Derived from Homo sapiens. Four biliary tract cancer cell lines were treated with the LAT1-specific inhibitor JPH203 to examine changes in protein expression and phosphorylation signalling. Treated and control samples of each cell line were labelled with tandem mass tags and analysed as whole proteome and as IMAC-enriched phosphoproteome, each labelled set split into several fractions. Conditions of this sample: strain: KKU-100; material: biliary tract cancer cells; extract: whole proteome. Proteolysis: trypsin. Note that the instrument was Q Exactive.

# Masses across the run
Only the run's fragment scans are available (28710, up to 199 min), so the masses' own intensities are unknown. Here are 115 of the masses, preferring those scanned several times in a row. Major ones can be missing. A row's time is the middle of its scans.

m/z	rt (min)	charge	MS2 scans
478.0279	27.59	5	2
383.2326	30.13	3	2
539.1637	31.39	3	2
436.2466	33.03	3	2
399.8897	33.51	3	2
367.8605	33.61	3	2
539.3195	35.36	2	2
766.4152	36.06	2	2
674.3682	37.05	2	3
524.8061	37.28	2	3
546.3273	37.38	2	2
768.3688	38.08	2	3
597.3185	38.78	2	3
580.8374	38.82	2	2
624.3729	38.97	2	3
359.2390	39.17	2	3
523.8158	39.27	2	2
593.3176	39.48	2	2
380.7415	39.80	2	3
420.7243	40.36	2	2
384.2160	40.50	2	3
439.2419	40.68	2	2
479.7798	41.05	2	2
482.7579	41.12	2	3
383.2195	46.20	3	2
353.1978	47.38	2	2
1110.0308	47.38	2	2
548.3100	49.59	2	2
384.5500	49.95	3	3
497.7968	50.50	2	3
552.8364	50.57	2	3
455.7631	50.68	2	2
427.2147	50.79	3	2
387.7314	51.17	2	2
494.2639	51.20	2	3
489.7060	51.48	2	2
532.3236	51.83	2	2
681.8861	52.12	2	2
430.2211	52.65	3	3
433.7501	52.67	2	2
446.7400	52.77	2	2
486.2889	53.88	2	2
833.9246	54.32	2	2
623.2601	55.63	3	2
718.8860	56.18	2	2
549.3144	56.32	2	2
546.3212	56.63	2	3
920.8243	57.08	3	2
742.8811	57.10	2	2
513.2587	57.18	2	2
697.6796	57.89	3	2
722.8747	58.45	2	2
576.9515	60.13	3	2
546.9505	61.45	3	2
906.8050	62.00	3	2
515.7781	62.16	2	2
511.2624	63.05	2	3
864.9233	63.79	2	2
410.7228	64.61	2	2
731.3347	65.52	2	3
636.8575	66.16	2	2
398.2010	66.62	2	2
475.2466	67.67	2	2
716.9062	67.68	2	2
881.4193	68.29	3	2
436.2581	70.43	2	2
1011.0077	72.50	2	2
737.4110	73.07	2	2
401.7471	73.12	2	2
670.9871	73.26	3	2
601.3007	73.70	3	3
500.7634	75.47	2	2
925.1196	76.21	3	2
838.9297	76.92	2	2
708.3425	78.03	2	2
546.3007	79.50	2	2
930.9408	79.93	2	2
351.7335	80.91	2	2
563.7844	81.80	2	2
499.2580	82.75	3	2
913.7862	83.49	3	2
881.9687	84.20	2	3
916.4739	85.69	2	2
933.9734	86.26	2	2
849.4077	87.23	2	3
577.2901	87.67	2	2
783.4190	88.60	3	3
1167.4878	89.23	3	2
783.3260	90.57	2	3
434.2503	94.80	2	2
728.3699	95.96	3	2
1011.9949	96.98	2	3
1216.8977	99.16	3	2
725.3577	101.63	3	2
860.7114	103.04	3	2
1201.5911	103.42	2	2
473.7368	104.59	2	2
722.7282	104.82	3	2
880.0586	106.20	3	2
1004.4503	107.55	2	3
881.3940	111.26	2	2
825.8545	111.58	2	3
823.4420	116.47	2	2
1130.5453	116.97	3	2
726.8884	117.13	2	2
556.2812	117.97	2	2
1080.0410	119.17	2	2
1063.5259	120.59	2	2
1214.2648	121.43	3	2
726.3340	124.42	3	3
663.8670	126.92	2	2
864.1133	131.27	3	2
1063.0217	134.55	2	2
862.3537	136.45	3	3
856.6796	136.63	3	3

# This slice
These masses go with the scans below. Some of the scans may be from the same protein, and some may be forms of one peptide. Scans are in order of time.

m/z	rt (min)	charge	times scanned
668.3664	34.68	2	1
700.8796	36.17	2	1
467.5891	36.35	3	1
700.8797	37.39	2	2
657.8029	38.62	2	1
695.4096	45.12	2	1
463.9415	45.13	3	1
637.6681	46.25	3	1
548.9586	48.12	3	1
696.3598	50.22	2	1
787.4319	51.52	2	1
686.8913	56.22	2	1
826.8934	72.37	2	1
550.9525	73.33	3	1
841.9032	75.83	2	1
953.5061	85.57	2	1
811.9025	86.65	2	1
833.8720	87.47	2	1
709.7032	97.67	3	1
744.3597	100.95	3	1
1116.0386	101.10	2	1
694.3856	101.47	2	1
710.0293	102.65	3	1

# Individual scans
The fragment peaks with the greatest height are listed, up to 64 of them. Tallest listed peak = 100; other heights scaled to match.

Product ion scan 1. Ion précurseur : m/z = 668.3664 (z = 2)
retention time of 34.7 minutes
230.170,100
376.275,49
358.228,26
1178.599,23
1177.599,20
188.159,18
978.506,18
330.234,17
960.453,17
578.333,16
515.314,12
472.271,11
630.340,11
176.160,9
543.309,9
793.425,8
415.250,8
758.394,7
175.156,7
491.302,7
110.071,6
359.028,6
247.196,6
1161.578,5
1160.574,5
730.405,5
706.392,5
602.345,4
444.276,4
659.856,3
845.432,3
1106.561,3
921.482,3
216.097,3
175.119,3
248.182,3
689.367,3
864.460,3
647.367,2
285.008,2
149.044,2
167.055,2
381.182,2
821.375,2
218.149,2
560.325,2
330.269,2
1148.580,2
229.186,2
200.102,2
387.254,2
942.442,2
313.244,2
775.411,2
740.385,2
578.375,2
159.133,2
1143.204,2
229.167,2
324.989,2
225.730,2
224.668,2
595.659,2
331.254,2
Putative IDs:
1. (+229.16)-QGGASQSDK(+229.16) [very high]
Protein: Solute carrier family 2, facilitated glucose transporter member 1 (SLC2A1, P11166)
Peak annotations:
mz,ion
216.10,int SQ
230.17,cleaved tag
330.23,a1
358.23,b1
376.28,y1
387.25,a2
415.25,b2
444.28,a3
472.27,b3
491.30,y2
515.31,a4
543.31,b4
560.33,y3-H2O
578.33,y3
602.35,a5
630.34,b5
659.86,parent-NH3++
689.37,y4-NH3
706.39,y4
730.41,a6
740.39,b6-H2O
758.39,b6
775.41,y5-H2O
793.43,y5
845.43,b7
864.46,y6
921.48,y7
942.44,b8-H2O
960.45,b8
978.51,y8

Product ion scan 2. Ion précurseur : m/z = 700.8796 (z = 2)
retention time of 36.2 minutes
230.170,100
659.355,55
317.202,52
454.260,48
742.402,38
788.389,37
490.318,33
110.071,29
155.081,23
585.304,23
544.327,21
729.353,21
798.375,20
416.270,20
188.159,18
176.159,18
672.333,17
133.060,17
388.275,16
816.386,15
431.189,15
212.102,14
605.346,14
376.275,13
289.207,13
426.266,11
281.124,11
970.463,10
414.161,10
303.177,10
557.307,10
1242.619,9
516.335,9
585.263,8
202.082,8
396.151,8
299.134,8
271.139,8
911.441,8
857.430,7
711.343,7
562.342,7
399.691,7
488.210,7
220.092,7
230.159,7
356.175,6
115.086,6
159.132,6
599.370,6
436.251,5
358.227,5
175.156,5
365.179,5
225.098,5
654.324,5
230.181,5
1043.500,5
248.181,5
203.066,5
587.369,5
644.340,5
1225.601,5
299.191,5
Putative IDs:
1. (+229.16)-SVQN(+0.98)HN(+0.98)NK(+229.16) [very high]
Protein: Clathrin heavy chain 1 (CLTC, Q00610)
Peak annotations:
mz,ion
110.07,imm H
230.17,cleaved tag
289.21,a1
317.20,b1
376.28,y1
388.28,a2
416.27,b2
490.32,y2
516.34,a3
544.33,b3
605.35,y3
659.36,b4
742.40,y4
857.43,y5
911.44,b6

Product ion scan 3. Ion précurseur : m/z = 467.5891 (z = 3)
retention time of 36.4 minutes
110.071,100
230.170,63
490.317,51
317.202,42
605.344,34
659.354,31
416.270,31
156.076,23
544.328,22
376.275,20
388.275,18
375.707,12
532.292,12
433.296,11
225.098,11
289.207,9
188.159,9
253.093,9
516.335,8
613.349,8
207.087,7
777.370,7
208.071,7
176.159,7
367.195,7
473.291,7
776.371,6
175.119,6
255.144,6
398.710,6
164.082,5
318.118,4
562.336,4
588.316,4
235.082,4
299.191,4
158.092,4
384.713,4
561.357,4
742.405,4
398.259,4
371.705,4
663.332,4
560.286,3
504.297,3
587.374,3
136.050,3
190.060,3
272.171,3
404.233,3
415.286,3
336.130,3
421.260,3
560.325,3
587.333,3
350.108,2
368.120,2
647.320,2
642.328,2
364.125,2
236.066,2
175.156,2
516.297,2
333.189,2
The same neutral mass as scan 2, at another charge and at about the same time. Shared peaks include that scan's b1, b2, b3, b4, y1, y2, y3 and y4.
Putative IDs:
1. (+229.16)-SVQN(+0.98)HN(+0.98)NK(+229.16) [very high]
Protein: Clathrin heavy chain 1 (CLTC, Q00610)
Peak annotations:
mz,ion
110.07,imm H
225.10,int N(+0.98)H-CO
230.17,cleaved tag
253.09,int N(+0.98)H
289.21,a1
317.20,b1
368.12,int N(+0.98)HN(+0.98)
371.71,y4++
376.28,y1
388.28,a2
398.26,b2-H2O
398.71,b5++
416.27,b2
473.29,y2-NH3
490.32,y2
516.34,a3
544.33,b3
587.33,y3-H2O
588.32,y3-NH3
605.34,y3
642.33,b4-NH3
659.35,b4
742.41,y4

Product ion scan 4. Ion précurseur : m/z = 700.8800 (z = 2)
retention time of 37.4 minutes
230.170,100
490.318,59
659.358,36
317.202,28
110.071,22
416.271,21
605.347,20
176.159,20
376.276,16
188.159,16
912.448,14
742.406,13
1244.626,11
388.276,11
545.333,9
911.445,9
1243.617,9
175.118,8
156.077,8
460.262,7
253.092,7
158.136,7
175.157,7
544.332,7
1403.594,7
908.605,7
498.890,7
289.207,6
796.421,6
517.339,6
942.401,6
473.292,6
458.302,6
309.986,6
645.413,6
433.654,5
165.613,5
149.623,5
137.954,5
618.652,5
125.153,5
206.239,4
The same neutral mass as scan 3, at another charge. Recurring here: scan 3's b1, b2, b3, b4, y1, y2, y3 and y4.
Putative IDs:
1. (+229.16)-SVQN(+0.98)HN(+0.98)NK(+229.16) [very high]
Protein: Clathrin heavy chain 1 (CLTC, Q00610)
Peak annotations:
mz,ion
110.07,imm H
230.17,cleaved tag
253.09,int N(+0.98)H
289.21,a1
317.20,b1
376.28,y1
388.28,a2
416.27,b2
473.29,y2-NH3
490.32,y2
544.33,b3
605.35,y3
659.36,b4
742.41,y4
796.42,b5
911.45,b6

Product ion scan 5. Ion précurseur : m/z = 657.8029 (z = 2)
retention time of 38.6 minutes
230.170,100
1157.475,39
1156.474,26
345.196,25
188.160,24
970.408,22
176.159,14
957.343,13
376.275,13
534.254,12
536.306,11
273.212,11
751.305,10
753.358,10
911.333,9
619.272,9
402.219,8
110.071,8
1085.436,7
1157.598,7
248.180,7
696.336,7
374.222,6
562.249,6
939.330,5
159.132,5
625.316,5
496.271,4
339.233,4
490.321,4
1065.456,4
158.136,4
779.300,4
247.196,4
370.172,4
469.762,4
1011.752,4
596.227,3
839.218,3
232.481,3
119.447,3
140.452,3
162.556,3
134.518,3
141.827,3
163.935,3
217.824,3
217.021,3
Putative IDs:
1. (+229.16)-DGC(+57.02)GC(+57.02)C(+57.02)K(+229.16) [very high]
Protein: CCN family member 1 (CCN1, O00622) (or a close relative)
Peak annotations:
mz,ion
230.17,cleaved tag
345.20,b1
374.22,a2
376.28,y1
402.22,b2
534.25,a3
536.31,y2
562.25,b3
619.27,b4
696.34,y3
751.31,a5
753.36,y4
779.30,b5
911.33,a6
939.33,b6
970.41,y6

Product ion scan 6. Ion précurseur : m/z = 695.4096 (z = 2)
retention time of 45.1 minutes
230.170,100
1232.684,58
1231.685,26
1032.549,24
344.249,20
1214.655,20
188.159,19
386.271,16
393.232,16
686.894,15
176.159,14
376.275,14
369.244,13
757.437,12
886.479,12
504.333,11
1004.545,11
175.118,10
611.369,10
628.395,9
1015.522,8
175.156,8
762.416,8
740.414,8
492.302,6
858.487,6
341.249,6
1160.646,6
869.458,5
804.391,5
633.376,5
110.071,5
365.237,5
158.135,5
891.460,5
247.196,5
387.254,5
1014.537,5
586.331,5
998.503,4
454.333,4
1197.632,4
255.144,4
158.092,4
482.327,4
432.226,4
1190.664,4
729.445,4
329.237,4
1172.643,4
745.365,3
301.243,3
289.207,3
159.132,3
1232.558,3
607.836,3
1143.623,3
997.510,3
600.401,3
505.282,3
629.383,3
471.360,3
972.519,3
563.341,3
Putative IDs:
1. (+229.16)-RIEEEQK(+229.16) [low]
2. (+229.16)-RLEEEQK(+229.16) [low]
Protein: Tyrosine-protein phosphatase non-receptor type 11 (PTPN11, Q06124) (or a close relative)
Peak annotations under the best match:
mz,ion
230.17,cleaved tag
376.28,y1
386.27,b1
471.36,a2
482.33,b2-NH3
504.33,y2
600.40,a3
611.37,b3-NH3
628.40,b3
633.38,y3
686.89,parent-NH3++
729.45,a4
740.41,b4-NH3
757.44,b4
762.42,y4
858.49,a5
869.46,b5-NH3
886.48,b5
891.46,y5
997.51,b6-NH3
1004.55,y6
1014.54,b6

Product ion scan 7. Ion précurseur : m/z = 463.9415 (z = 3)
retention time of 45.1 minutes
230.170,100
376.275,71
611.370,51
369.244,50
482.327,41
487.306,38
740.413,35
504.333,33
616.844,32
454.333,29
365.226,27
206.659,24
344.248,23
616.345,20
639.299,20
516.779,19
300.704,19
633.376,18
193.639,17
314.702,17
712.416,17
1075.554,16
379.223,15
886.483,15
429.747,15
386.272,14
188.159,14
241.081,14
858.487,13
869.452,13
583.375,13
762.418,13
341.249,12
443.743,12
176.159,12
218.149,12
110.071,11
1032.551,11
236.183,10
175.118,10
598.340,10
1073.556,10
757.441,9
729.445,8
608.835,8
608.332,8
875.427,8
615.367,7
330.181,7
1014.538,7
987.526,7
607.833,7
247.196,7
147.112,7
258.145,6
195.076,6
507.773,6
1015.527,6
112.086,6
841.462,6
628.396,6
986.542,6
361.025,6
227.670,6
Putative IDs:
1. (+229.16)-RIEEEQK(+229.16) [low]
2. (+229.16)-RLEEEQK(+229.16) [low]
Protein: Tyrosine-protein phosphatase non-receptor type 11 (PTPN11, Q06124) (or a close relative)
Peak annotations under the best match:
mz,ion
112.09,imm R-NH3
193.64,b1++
230.17,cleaved tag
314.70,b3++
376.28,y1
379.22,b4++
386.27,b1
443.74,b5++
482.33,b2-NH3
487.31,y2-NH3
504.33,y2
507.77,b6++
611.37,b3-NH3
615.37,y3-H2O
616.35,y3-NH3
628.40,b3
633.38,y3
729.45,a4
740.41,b4-NH3
757.44,b4
762.42,y4
858.49,a5
869.45,b5-NH3
886.48,b5
986.54,y6-H2O
987.53,y6-NH3
1014.54,b6

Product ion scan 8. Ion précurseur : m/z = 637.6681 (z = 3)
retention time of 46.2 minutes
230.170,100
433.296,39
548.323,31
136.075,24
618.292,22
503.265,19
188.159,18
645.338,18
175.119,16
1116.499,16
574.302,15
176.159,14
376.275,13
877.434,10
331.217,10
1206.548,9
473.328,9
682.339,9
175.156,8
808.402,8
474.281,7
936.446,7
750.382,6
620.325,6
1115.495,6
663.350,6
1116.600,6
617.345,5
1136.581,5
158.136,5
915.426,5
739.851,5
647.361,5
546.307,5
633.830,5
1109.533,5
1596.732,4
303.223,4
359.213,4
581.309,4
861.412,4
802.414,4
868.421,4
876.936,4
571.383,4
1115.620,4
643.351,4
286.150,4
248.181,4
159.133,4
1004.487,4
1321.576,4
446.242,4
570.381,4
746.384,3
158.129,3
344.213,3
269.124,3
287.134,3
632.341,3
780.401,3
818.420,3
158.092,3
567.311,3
Putative IDs:
1. (+229.16)-TGDDK(+229.16)GESN(+0.98)DGK(+229.16) [very high]
Protein: Tyrosine-protein phosphatase non-receptor type 11 (PTPN11, Q06124)
Peak annotations:
mz,ion
230.17,cleaved tag
303.22,a1
331.22,b1
376.28,y1
433.30,y2
503.27,b3
548.32,y3
581.31,b7++
618.29,b4
645.34,y4-H2O
647.36,y8++
663.35,y4
682.34,b9++
739.85,b10++
750.38,y5
861.41,y6-H2O
936.45,y7

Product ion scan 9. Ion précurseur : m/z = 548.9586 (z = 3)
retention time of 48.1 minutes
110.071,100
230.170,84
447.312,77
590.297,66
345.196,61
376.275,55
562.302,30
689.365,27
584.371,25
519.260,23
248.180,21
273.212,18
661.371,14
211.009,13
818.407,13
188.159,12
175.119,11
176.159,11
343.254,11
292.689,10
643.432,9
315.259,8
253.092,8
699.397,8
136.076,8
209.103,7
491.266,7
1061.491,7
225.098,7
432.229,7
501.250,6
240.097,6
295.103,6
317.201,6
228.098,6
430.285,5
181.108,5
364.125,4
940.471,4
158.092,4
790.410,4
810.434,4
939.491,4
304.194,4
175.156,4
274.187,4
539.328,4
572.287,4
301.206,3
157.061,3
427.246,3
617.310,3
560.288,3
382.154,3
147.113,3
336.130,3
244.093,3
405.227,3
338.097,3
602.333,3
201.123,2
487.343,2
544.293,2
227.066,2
Putative IDs:
1. (+229.16)-N(+0.98)SSAVEQDHAK(+229.16) [very high]
Protein: CDKN2A-interacting protein (CDKN2AIP, Q9NXV6)
Peak annotations:
mz,ion
110.07,imm H
181.11,int HA-CO
209.10,int HA
225.10,int DH-CO
230.17,cleaved tag
244.09,int QD
253.09,int DH
292.69,y3++
317.20,a1
345.20,b1
376.28,y1
405.23,y5-H2O++
430.29,y2-NH3
432.23,b2
447.31,y2
491.27,a3
501.25,b3-H2O
519.26,b3
562.30,a4
572.29,b4-H2O
584.37,y3
590.30,b4
661.37,a5
689.37,b5
699.40,y4
790.41,a6
810.43,y5-NH3
818.41,b6
1061.49,b8

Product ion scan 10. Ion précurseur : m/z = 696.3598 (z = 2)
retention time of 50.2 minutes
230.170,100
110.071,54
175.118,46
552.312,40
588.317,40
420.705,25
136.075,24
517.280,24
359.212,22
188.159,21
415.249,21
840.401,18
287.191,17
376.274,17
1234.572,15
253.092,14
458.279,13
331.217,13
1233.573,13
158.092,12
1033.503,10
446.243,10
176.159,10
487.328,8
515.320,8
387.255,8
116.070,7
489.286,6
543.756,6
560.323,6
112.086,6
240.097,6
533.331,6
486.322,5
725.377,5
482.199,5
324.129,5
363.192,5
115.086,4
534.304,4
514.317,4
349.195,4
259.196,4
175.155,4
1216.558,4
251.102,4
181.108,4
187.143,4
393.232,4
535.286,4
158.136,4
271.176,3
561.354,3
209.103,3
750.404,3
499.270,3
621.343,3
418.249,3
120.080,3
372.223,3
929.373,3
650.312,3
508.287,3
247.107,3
Putative IDs:
1. (+229.16)-ESAAHDYTLR [very high]
Protein: Tyrosine-protein phosphatase non-receptor type 11 (PTPN11, Q06124)
Peak annotations:
mz,ion
110.07,imm H
112.09,imm R-NH3
136.08,imm Y
158.09,y1-NH3
175.12,y1
181.11,int AH-CO
209.10,int AH
230.17,cleaved tag
253.09,int HD
271.18,y2-NH3
324.13,int AHD
331.22,a1
359.21,b1
363.19,b5++
372.22,y3-NH3
418.25,a2
420.71,b6++
446.24,b2
489.29,a3
499.27,b3-H2O
517.28,b3
534.30,y4-H2O
535.29,y4-NH3
543.76,b8-H2O++
552.31,y4
560.32,a4
588.32,b4
650.31,y5-NH3
725.38,b5
840.40,b6
1033.50,y9

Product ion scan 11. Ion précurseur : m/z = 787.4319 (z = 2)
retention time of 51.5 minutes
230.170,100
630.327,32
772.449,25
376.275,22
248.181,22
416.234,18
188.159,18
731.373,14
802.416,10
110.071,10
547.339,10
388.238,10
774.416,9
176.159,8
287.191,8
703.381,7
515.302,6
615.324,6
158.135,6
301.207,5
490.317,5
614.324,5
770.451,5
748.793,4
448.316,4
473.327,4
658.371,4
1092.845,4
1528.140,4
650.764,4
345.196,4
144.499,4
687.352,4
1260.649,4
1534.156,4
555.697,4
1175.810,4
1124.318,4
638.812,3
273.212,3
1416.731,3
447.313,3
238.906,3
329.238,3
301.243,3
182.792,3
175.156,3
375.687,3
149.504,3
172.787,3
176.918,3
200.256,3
Putative IDs:
1. (+229.16)-GEVDTAPQGNK(+229.16) [very high]
Protein: DNA-binding protein RFX5 (RFX5, P48382)
Peak annotations:
mz,ion
230.17,cleaved tag
287.19,b1
376.28,y1
388.24,a2
416.23,b2
490.32,y2
515.30,b3
547.34,y3
630.33,b4
658.37,y4-NH3
703.38,a5
731.37,b5
772.45,y5
774.42,a6
802.42,b6

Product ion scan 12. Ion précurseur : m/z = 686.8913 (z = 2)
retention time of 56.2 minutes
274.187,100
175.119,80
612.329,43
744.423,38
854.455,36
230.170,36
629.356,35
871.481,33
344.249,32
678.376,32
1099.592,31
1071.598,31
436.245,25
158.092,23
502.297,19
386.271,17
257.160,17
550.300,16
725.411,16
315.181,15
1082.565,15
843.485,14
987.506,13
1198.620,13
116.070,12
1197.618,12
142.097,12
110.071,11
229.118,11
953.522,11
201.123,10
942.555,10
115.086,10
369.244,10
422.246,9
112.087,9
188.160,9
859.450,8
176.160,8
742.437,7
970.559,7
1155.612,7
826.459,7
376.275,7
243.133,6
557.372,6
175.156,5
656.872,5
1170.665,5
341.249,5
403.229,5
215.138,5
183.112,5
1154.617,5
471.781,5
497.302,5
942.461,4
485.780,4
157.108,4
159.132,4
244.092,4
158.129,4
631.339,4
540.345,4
Putative IDs:
1. (+229.16)-RQDLEVEVR [very high]
Protein: Isoform 2 of Extended synaptotagmin-2 (ESYT2, A0FGR8-2) (or a close relative)
Peak annotations:
mz,ion
112.09,imm R-NH3
157.11,y1-H2O
158.09,y1-NH3
175.12,y1
201.12,int DL-CO
215.14,int LE-CO
229.12,int DL
230.17,cleaved tag
243.13,int LE
244.09,int QD
257.16,y2-NH3
274.19,y2
386.27,b1
403.23,y3
436.25,b5++
485.78,b6++
497.30,b2-NH3
502.30,y4
550.30,b7++
612.33,b3-NH3
629.36,b3
631.34,y5
678.38,parent-NH3++
725.41,b4-NH3
742.44,b4
744.42,y6
843.49,a5
854.46,b5-NH3
859.45,y7
871.48,b5
953.52,b6-NH3
987.51,y8
1071.60,a7
1082.57,b7-NH3
1099.59,b7

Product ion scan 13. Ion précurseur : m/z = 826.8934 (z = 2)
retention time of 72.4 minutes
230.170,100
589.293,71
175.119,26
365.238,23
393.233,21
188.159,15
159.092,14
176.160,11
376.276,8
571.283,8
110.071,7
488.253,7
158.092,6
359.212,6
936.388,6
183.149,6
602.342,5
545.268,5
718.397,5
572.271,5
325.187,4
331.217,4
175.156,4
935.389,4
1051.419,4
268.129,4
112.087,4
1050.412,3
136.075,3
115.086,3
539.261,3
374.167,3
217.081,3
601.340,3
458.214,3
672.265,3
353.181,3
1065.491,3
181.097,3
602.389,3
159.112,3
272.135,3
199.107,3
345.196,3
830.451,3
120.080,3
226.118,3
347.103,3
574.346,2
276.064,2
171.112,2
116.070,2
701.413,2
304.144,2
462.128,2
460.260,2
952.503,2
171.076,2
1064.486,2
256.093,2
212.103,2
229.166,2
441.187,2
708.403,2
Putative IDs:
1. (+229.16)-YPLN(+0.98)C(+57.02)ADPTSER [moderate]
Protein: Tyrosine-protein phosphatase non-receptor type 11 (PTPN11, Q06124), if the peptide is right
Peak annotations:
mz,ion
112.09,imm R-NH3
136.08,imm Y
158.09,y1-NH3
175.12,y1
230.17,cleaved tag
347.10,int N(+0.98)C(+57.02)A
365.24,a1
374.17,y3-NH3
393.23,b1
462.13,int N(+0.98)C(+57.02)AD
571.28,y5-H2O
572.27,y5-NH3
589.29,y5
672.27,int PLN(+0.98)C(+57.02)AD
718.40,b4
935.39,y8
1050.41,y9
1051.42,y9 iso1
1064.49,b7

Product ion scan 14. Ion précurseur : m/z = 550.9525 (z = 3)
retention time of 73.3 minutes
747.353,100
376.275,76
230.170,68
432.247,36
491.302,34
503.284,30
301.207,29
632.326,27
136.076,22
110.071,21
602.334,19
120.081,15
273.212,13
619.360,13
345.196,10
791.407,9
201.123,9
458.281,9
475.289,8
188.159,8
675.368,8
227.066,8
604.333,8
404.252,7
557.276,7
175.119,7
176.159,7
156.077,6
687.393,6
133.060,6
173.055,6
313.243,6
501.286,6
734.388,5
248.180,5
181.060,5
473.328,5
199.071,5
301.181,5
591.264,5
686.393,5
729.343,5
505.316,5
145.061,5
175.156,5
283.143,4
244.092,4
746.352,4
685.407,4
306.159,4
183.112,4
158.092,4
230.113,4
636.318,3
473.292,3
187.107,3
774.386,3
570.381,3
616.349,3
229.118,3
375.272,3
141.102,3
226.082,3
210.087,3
Putative IDs:
1. (+229.16)-AMAEDLGDQDK(+229.16) [very high]
Protein: RNA polymerase-associated protein RTF1 homolog (RTF1, Q92541)
Peak annotations:
mz,ion
145.06,int GD-CO
173.06,int GD
201.12,int DL-CO
229.12,int DL
230.17,cleaved tag
244.09,int DQ
273.21,a1
301.18,y3-H2O++
301.21,b1
376.28,y1
404.25,a2
432.25,b2
473.29,y2-H2O
475.29,a3
491.30,y2
503.28,b3
602.33,y3-NH3
604.33,a4
619.36,y3
632.33,b4
729.34,b5-H2O
734.39,y4
747.35,b5
774.39,y5-NH3
791.41,y5

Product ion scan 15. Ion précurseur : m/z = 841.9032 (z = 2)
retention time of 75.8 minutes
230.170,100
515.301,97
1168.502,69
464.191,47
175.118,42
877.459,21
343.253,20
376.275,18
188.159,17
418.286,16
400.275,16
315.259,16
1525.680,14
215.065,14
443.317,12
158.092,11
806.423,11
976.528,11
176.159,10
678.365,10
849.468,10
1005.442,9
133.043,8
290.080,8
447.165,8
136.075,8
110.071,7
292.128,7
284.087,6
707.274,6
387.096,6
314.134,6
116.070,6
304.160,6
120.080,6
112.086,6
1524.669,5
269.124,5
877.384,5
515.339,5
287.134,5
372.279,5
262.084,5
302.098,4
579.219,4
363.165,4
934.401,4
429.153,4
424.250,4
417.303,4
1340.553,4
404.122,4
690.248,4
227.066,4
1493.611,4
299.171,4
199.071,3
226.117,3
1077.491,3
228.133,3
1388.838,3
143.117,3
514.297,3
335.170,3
Putative IDs:
1. (+229.16)-LGN(+0.98)YAGAVQDC(+57.02)ER [very high]
Protein: Small glutamine-rich tetratricopeptide repeat-containing protein alpha (SGTA, O43765)
Peak annotations:
mz,ion
112.09,imm R-NH3
133.04,imm C(cam)
136.08,imm Y
158.09,y1-NH3
175.12,y1
228.13,int VQ
230.17,cleaved tag
262.08,int C(+57.02)E-CO
287.13,y2-NH3
290.08,int C(+57.02)E
292.13,int YAG
299.17,int AVQ
304.16,y2
315.26,a1
343.25,b1
363.17,int YAGA
372.28,a2
400.28,b2
404.12,int QDC(+57.02)
447.17,y3-NH3
464.19,y3
515.30,b3
579.22,y4
678.37,b4
690.25,y5-NH3
707.27,y5
806.42,b6
849.47,a7
877.38,y7
877.46,b7
934.40,y8
976.53,b8
1005.44,y9
1168.50,y10
1340.55,y12

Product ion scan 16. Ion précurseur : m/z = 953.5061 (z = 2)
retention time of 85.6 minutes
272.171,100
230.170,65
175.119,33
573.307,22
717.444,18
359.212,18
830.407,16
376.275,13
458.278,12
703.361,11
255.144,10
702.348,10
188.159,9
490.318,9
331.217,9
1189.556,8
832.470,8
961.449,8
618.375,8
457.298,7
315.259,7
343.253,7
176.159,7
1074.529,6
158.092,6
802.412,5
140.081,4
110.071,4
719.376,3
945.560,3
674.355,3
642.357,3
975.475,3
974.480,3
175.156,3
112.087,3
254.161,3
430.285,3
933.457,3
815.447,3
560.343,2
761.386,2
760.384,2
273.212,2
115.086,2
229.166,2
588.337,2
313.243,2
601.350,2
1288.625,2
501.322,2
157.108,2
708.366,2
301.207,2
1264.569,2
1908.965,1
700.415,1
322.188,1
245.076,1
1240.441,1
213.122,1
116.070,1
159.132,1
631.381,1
Putative IDs:
1. (+229.16)-EVDEQMLN(+0.98)VQNK(+229.16) [very high]
Protein: Tubulin beta-4B chain (TUBB4B, P68371) (or a close relative)
Peak annotations:
mz,ion
230.17,cleaved tag
331.22,a1
359.21,b1
376.28,y1
430.29,a2
458.28,b2
490.32,y2
573.31,b3
601.35,y3-NH3
618.38,y3
674.36,a4
700.42,y4-NH3
702.35,b4
717.44,y4
802.41,a5
815.45,y5-NH3
830.41,b5
832.47,y5
933.46,a6
945.56,y6
961.45,b6
1074.53,b7
1189.56,b8
1288.63,b9

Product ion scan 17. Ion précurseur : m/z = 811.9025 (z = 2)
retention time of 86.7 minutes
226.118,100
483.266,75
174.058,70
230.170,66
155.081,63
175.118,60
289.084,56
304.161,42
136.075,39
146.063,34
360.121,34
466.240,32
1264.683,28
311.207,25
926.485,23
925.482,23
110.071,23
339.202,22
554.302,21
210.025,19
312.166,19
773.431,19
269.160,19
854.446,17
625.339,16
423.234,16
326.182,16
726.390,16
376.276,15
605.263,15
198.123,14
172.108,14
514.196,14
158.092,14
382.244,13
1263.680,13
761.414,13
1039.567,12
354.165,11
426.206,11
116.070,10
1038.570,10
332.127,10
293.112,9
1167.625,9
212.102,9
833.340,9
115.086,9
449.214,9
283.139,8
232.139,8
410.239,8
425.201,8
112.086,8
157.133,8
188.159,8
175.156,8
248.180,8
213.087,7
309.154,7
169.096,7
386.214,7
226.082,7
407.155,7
Putative IDs:
1. (+42.01)-MDAPGALAQTAAPGPGR [very high]
Protein: Rho-related GTP-binding protein RhoF (RHOF, Q9HBH0)
Peak annotations:
mz,ion
112.09,imm R-NH3
146.06,a1
155.08,int PG
158.09,y1-NH3
169.10,int AP
174.06,b1
175.12,y1
212.10,int GPG
226.12,int APG
232.14,y2
289.08,b2
309.15,int PGPG
312.17,y3-NH3
332.13,a3
339.20,int PGAL
360.12,b3
386.21,y4
410.24,int PGALA
466.24,y5-NH3
483.27,y5
514.20,b5
554.30,y6
625.34,y7
726.39,y8
854.45,y9
925.48,y10
926.49,y10 iso1
1038.57,y11
1039.57,y11 iso1
1263.68,y14

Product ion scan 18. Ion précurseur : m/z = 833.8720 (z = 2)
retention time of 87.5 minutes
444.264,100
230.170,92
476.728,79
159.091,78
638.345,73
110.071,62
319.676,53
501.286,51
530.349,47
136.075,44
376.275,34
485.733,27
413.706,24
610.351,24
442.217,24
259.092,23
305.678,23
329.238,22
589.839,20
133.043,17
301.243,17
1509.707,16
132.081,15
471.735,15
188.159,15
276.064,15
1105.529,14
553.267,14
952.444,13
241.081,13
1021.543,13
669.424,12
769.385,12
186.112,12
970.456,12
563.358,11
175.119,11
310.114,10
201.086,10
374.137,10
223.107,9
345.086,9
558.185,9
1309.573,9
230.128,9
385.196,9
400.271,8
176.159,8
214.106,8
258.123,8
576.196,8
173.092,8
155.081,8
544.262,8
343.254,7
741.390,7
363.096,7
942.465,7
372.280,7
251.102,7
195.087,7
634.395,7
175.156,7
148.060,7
Putative IDs:
1. (+229.16)-VN(+0.98)GHMGGSYWAEE [very high]
Protein: Ceramide synthase 5 (CERS5, Q8N5B7)
Peak annotations:
mz,ion
110.07,imm H
136.08,imm Y
148.06,y1
159.09,imm W
173.09,int AE-CO
195.09,int GH
201.09,int AE
223.11,int SY-CO
230.13,int WA-CO
230.17,cleaved tag
251.10,int SY
258.12,int WA
259.09,y2-H2O
301.24,a1
310.11,int N(+0.98)GH
329.24,b1
413.71,b6++
442.22,b7++
444.26,b2
476.73,b8-H2O++
485.73,b8++
501.29,b3
610.35,a4
638.35,b4
741.39,a5
769.39,b5
942.47,a8
952.44,b8-H2O
970.46,b8

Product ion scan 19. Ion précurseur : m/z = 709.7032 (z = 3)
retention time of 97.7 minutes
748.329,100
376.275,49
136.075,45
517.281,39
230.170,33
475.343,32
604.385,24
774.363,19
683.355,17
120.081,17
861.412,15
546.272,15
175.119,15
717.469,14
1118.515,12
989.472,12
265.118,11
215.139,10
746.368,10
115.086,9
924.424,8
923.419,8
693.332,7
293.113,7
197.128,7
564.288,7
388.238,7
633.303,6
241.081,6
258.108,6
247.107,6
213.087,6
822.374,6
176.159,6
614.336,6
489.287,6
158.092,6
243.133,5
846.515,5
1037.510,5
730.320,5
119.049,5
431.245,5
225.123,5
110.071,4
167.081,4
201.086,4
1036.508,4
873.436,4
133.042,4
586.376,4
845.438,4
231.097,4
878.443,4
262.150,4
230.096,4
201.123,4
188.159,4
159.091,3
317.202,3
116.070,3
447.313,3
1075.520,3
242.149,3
Putative IDs:
1. (+229.16)-SNDSDLQEYELEVK(+229.16) [very high]
Protein: Fibronectin type III domain-containing protein 3B (FNDC3B, Q53EP0)
Peak annotations:
mz,ion
136.08,imm Y
215.14,int EL-CO
225.12,int EL-H2O
230.17,cleaved tag
242.15,int LQ
243.13,int EL
258.11,int QE
265.12,int EY-CO
293.11,int EY
317.20,b1
376.28,y1
431.25,b2
475.34,y2
546.27,b3
586.38,y3-H2O
604.39,y3
633.30,b4
717.47,y4
730.32,b5-H2O
748.33,b5
846.52,y5
861.41,b6
989.47,b7
1118.52,b8

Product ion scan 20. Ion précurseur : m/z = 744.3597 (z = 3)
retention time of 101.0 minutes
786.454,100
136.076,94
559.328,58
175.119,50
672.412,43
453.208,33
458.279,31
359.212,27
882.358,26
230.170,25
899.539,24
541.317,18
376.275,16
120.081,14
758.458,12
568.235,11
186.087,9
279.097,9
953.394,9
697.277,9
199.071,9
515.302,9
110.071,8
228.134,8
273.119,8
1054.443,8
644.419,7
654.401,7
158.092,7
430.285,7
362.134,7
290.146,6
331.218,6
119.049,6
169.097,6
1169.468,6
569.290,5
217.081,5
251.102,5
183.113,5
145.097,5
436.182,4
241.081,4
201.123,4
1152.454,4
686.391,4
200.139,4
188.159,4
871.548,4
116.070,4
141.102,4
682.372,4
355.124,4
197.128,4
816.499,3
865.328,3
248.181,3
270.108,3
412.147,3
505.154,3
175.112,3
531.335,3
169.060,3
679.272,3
Putative IDs:
1. (+229.16)-EVTLNLYDTAGQEDYDR [very high]
Protein: Rho-related GTP-binding protein RhoF (RHOF, Q9HBH0)
Peak annotations:
mz,ion
136.08,imm Y
158.09,y1-NH3
175.12,y1
183.11,int VT-H2O
186.09,int GQ
199.07,int DT-H2O
200.14,int LN-CO
201.12,int VT
217.08,int DT
228.13,int LN
230.17,cleaved tag
251.10,int YD-CO
273.12,y2-NH3
279.10,int YD
290.15,y2
331.22,a1
359.21,b1
430.29,a2
436.18,y3-NH3
453.21,y3
458.28,b2
531.34,a3
541.32,b3-H2O
559.33,b3
568.24,y4
644.42,a4
654.40,b4-H2O
672.41,b4
679.27,y5-H2O
697.28,y5
758.46,a5
786.45,b5
865.33,y7-NH3
871.55,a6
882.36,y7
899.54,b6
953.39,y8
1054.44,y9
1169.47,y10

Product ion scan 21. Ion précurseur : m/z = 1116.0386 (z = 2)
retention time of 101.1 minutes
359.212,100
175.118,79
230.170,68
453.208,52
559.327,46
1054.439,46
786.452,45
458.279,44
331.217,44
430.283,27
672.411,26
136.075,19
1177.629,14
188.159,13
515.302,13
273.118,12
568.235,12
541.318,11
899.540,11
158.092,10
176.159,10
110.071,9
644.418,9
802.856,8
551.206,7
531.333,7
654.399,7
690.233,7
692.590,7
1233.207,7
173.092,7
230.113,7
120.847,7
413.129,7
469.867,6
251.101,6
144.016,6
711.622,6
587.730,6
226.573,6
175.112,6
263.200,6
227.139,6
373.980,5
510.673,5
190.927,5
Same neutral mass as scan 20, at another charge and at about the same time. Shared peaks include that scan's b3, b4, b5, b6, y1, y3, y4 and y9.
Putative IDs:
1. (+229.16)-EVTLNLYDTAGQEDYDR [very high]
Protein: Rho-related GTP-binding protein RhoF (RHOF, Q9HBH0)
Peak annotations:
mz,ion
136.08,imm Y
158.09,y1-NH3
173.09,int TA
175.12,y1
230.11,int TAG
230.17,cleaved tag
273.12,y2-NH3
331.22,a1
359.21,b1
430.28,a2
453.21,y3
458.28,b2
531.33,a3
541.32,b3-H2O
551.21,y4-NH3
559.33,b3
568.24,y4
644.42,a4
654.40,b4-H2O
672.41,b4
786.45,b5
899.54,b6
1054.44,y9
1177.63,b8

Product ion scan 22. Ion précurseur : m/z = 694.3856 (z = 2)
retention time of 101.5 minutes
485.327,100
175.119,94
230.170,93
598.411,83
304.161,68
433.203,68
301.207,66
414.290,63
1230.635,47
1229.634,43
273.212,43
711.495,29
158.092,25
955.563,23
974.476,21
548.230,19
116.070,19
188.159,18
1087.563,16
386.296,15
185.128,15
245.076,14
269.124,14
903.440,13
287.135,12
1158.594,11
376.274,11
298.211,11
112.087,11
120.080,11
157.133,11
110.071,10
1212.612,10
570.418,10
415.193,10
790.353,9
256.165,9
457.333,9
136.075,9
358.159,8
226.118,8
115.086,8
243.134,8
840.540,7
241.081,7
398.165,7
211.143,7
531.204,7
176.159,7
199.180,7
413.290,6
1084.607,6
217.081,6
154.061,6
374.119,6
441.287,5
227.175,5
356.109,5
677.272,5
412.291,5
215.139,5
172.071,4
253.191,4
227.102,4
Putative IDs:
1. (+229.16)-ALALLEDEER [very high]
Protein: Isoform 2 of Extended synaptotagmin-2 (ESYT2, A0FGR8-2) (or a close relative)
Peak annotations:
mz,ion
112.09,imm R-NH3
157.13,int LA-CO
158.09,y1-NH3
175.12,y1
185.13,int LA
199.18,int LL-CO
215.14,int LE-CO
217.08,int ED-CO
227.18,int LL
230.17,cleaved tag
243.13,int LE
245.08,int ED
273.21,a1
287.14,y2-NH3
298.21,int LAL
301.21,b1
304.16,y2
356.11,int EDE-H2O
358.16,int LED
374.12,int EDE
386.30,a2
414.29,b2
415.19,y3-H2O
433.20,y3
457.33,a3
485.33,b3
531.20,y4-NH3
548.23,y4
570.42,a4
598.41,b4
677.27,y5
711.50,b5
790.35,y6
840.54,b6
903.44,y7
955.56,b7
974.48,y8
1084.61,b8
1087.56,y9

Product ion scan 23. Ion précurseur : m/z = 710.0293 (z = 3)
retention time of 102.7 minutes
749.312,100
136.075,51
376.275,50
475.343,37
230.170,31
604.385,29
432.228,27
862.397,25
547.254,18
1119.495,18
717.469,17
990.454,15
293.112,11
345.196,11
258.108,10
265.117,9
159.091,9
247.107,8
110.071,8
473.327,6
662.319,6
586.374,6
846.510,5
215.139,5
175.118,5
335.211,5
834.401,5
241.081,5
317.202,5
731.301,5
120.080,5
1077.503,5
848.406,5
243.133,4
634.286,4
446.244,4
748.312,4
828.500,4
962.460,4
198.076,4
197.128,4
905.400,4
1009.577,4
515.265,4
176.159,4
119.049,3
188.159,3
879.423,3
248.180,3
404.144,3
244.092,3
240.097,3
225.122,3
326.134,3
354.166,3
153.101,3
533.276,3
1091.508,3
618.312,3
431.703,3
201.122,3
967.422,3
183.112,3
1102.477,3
Relative to scan 19, this peptide measures about 0.98 Da heavier. The peaks in common include that scan's b1, y1, y2, y3, y4 and y5. Moved by the same mass: scan 19's b2 to 432.23, b3 to 547.25, b4 to 634.29, b5 to 749.31, b6 to 862.40.
Putative IDs:
1. (+229.16)-SN(+0.98)DSDLQEYELEVK(+229.16) [very high]
Protein: Fibronectin type III domain-containing protein 3B (FNDC3B, Q53EP0)
Peak annotations:
mz,ion
136.08,imm Y
215.14,int EL-CO
225.12,int EL-H2O
230.17,cleaved tag
240.10,int QE-H2O
243.13,int EL
258.11,int QE
265.12,int EY-CO
293.11,int EY
317.20,b1
376.28,y1
432.23,b2
475.34,y2
547.25,b3
586.37,y3-H2O
604.39,y3
634.29,b4
717.47,y4
731.30,b5-H2O
749.31,b5
828.50,y5-H2O
834.40,a6
846.51,y5
862.40,b6
962.46,a7
990.45,b7
1009.58,y6
1091.51,a8
1102.48,b8-NH3
1119.50,b8

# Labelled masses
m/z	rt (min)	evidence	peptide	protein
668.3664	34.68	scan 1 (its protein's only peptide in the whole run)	(+229.16)-QGGASQSDK(+229.16)	SLC2A1 (rests on one peptide)
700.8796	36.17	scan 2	(+229.16)-SVQN(+0.98)HN(+0.98)NK(+229.16)	CLTC
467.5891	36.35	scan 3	(+229.16)-SVQN(+0.98)HN(+0.98)NK(+229.16)	CLTC
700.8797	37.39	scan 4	(+229.16)-SVQN(+0.98)HN(+0.98)NK(+229.16)	CLTC
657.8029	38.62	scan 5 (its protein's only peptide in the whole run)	(+229.16)-DGC(+57.02)GC(+57.02)C(+57.02)K(+229.16)	CCN1 (or a close relative) (rests on one peptide)
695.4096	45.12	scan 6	(+229.16)-RIEEEQK(+229.16) (I or L uncertain)	PTPN11 (or a close relative)
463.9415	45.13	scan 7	(+229.16)-RIEEEQK(+229.16) (I or L uncertain)	PTPN11 (or a close relative)
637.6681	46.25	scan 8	(+229.16)-TGDDK(+229.16)GESN(+0.98)DGK(+229.16)	PTPN11
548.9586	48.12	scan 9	(+229.16)-N(+0.98)SSAVEQDHAK(+229.16)	CDKN2AIP
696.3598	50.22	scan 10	(+229.16)-ESAAHDYTLR	PTPN11
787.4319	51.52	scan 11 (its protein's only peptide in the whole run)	(+229.16)-GEVDTAPQGNK(+229.16)	RFX5 (rests on one peptide)
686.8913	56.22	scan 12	(+229.16)-RQDLEVEVR	ESYT2 (or a close relative)
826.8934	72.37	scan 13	(+229.16)-YPLN(+0.98)C(+57.02)ADPTSER (uncertain)	PTPN11, if the peptide is right
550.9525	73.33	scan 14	(+229.16)-AMAEDLGDQDK(+229.16)	RTF1
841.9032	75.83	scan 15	(+229.16)-LGN(+0.98)YAGAVQDC(+57.02)ER	SGTA
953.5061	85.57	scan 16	(+229.16)-EVDEQMLN(+0.98)VQNK(+229.16)	TUBB4B (or a close relative)
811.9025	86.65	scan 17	(+42.01)-MDAPGALAQTAAPGPGR	RHOF
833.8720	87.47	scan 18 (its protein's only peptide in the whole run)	(+229.16)-VN(+0.98)GHMGGSYWAEE	CERS5 (rests on one peptide)
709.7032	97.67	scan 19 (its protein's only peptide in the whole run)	(+229.16)-SNDSDLQEYELEVK(+229.16)	FNDC3B (rests on one peptide)
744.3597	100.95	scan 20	(+229.16)-EVTLNLYDTAGQEDYDR	RHOF
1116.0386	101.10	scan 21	(+229.16)-EVTLNLYDTAGQEDYDR	RHOF
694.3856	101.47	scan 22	(+229.16)-ALALLEDEER	ESYT2 (or a close relative)
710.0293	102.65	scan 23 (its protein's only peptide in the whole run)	(+229.16)-SN(+0.98)DSDLQEYELEVK(+229.16)	FNDC3B (rests on one peptide)

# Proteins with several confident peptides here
- Scans 6, 7, 8 and 10: 3 peptides of Tyrosine-protein phosphatase non-receptor type 11 (PTPN11, Q06124). These scans cover residues 153-164, 390-399 and 528-534 of its 593 residues. 1 of the peptides could also come from a close relative. Scan 13 may belong here too.
- Scans 12 and 22: 2 peptides of Isoform 2 of Extended synaptotagmin-2 (ESYT2, A0FGR8-2). These scans cover residues 135-144 and 569-577 of its 893 residues. Each could also come from a close relative.
- Scans 17, 20 and 21: 2 peptides of Rho-related GTP-binding protein RhoF (RHOF, Q9HBH0). These scans cover residues 1-17 and 66-82 of its 211 residues.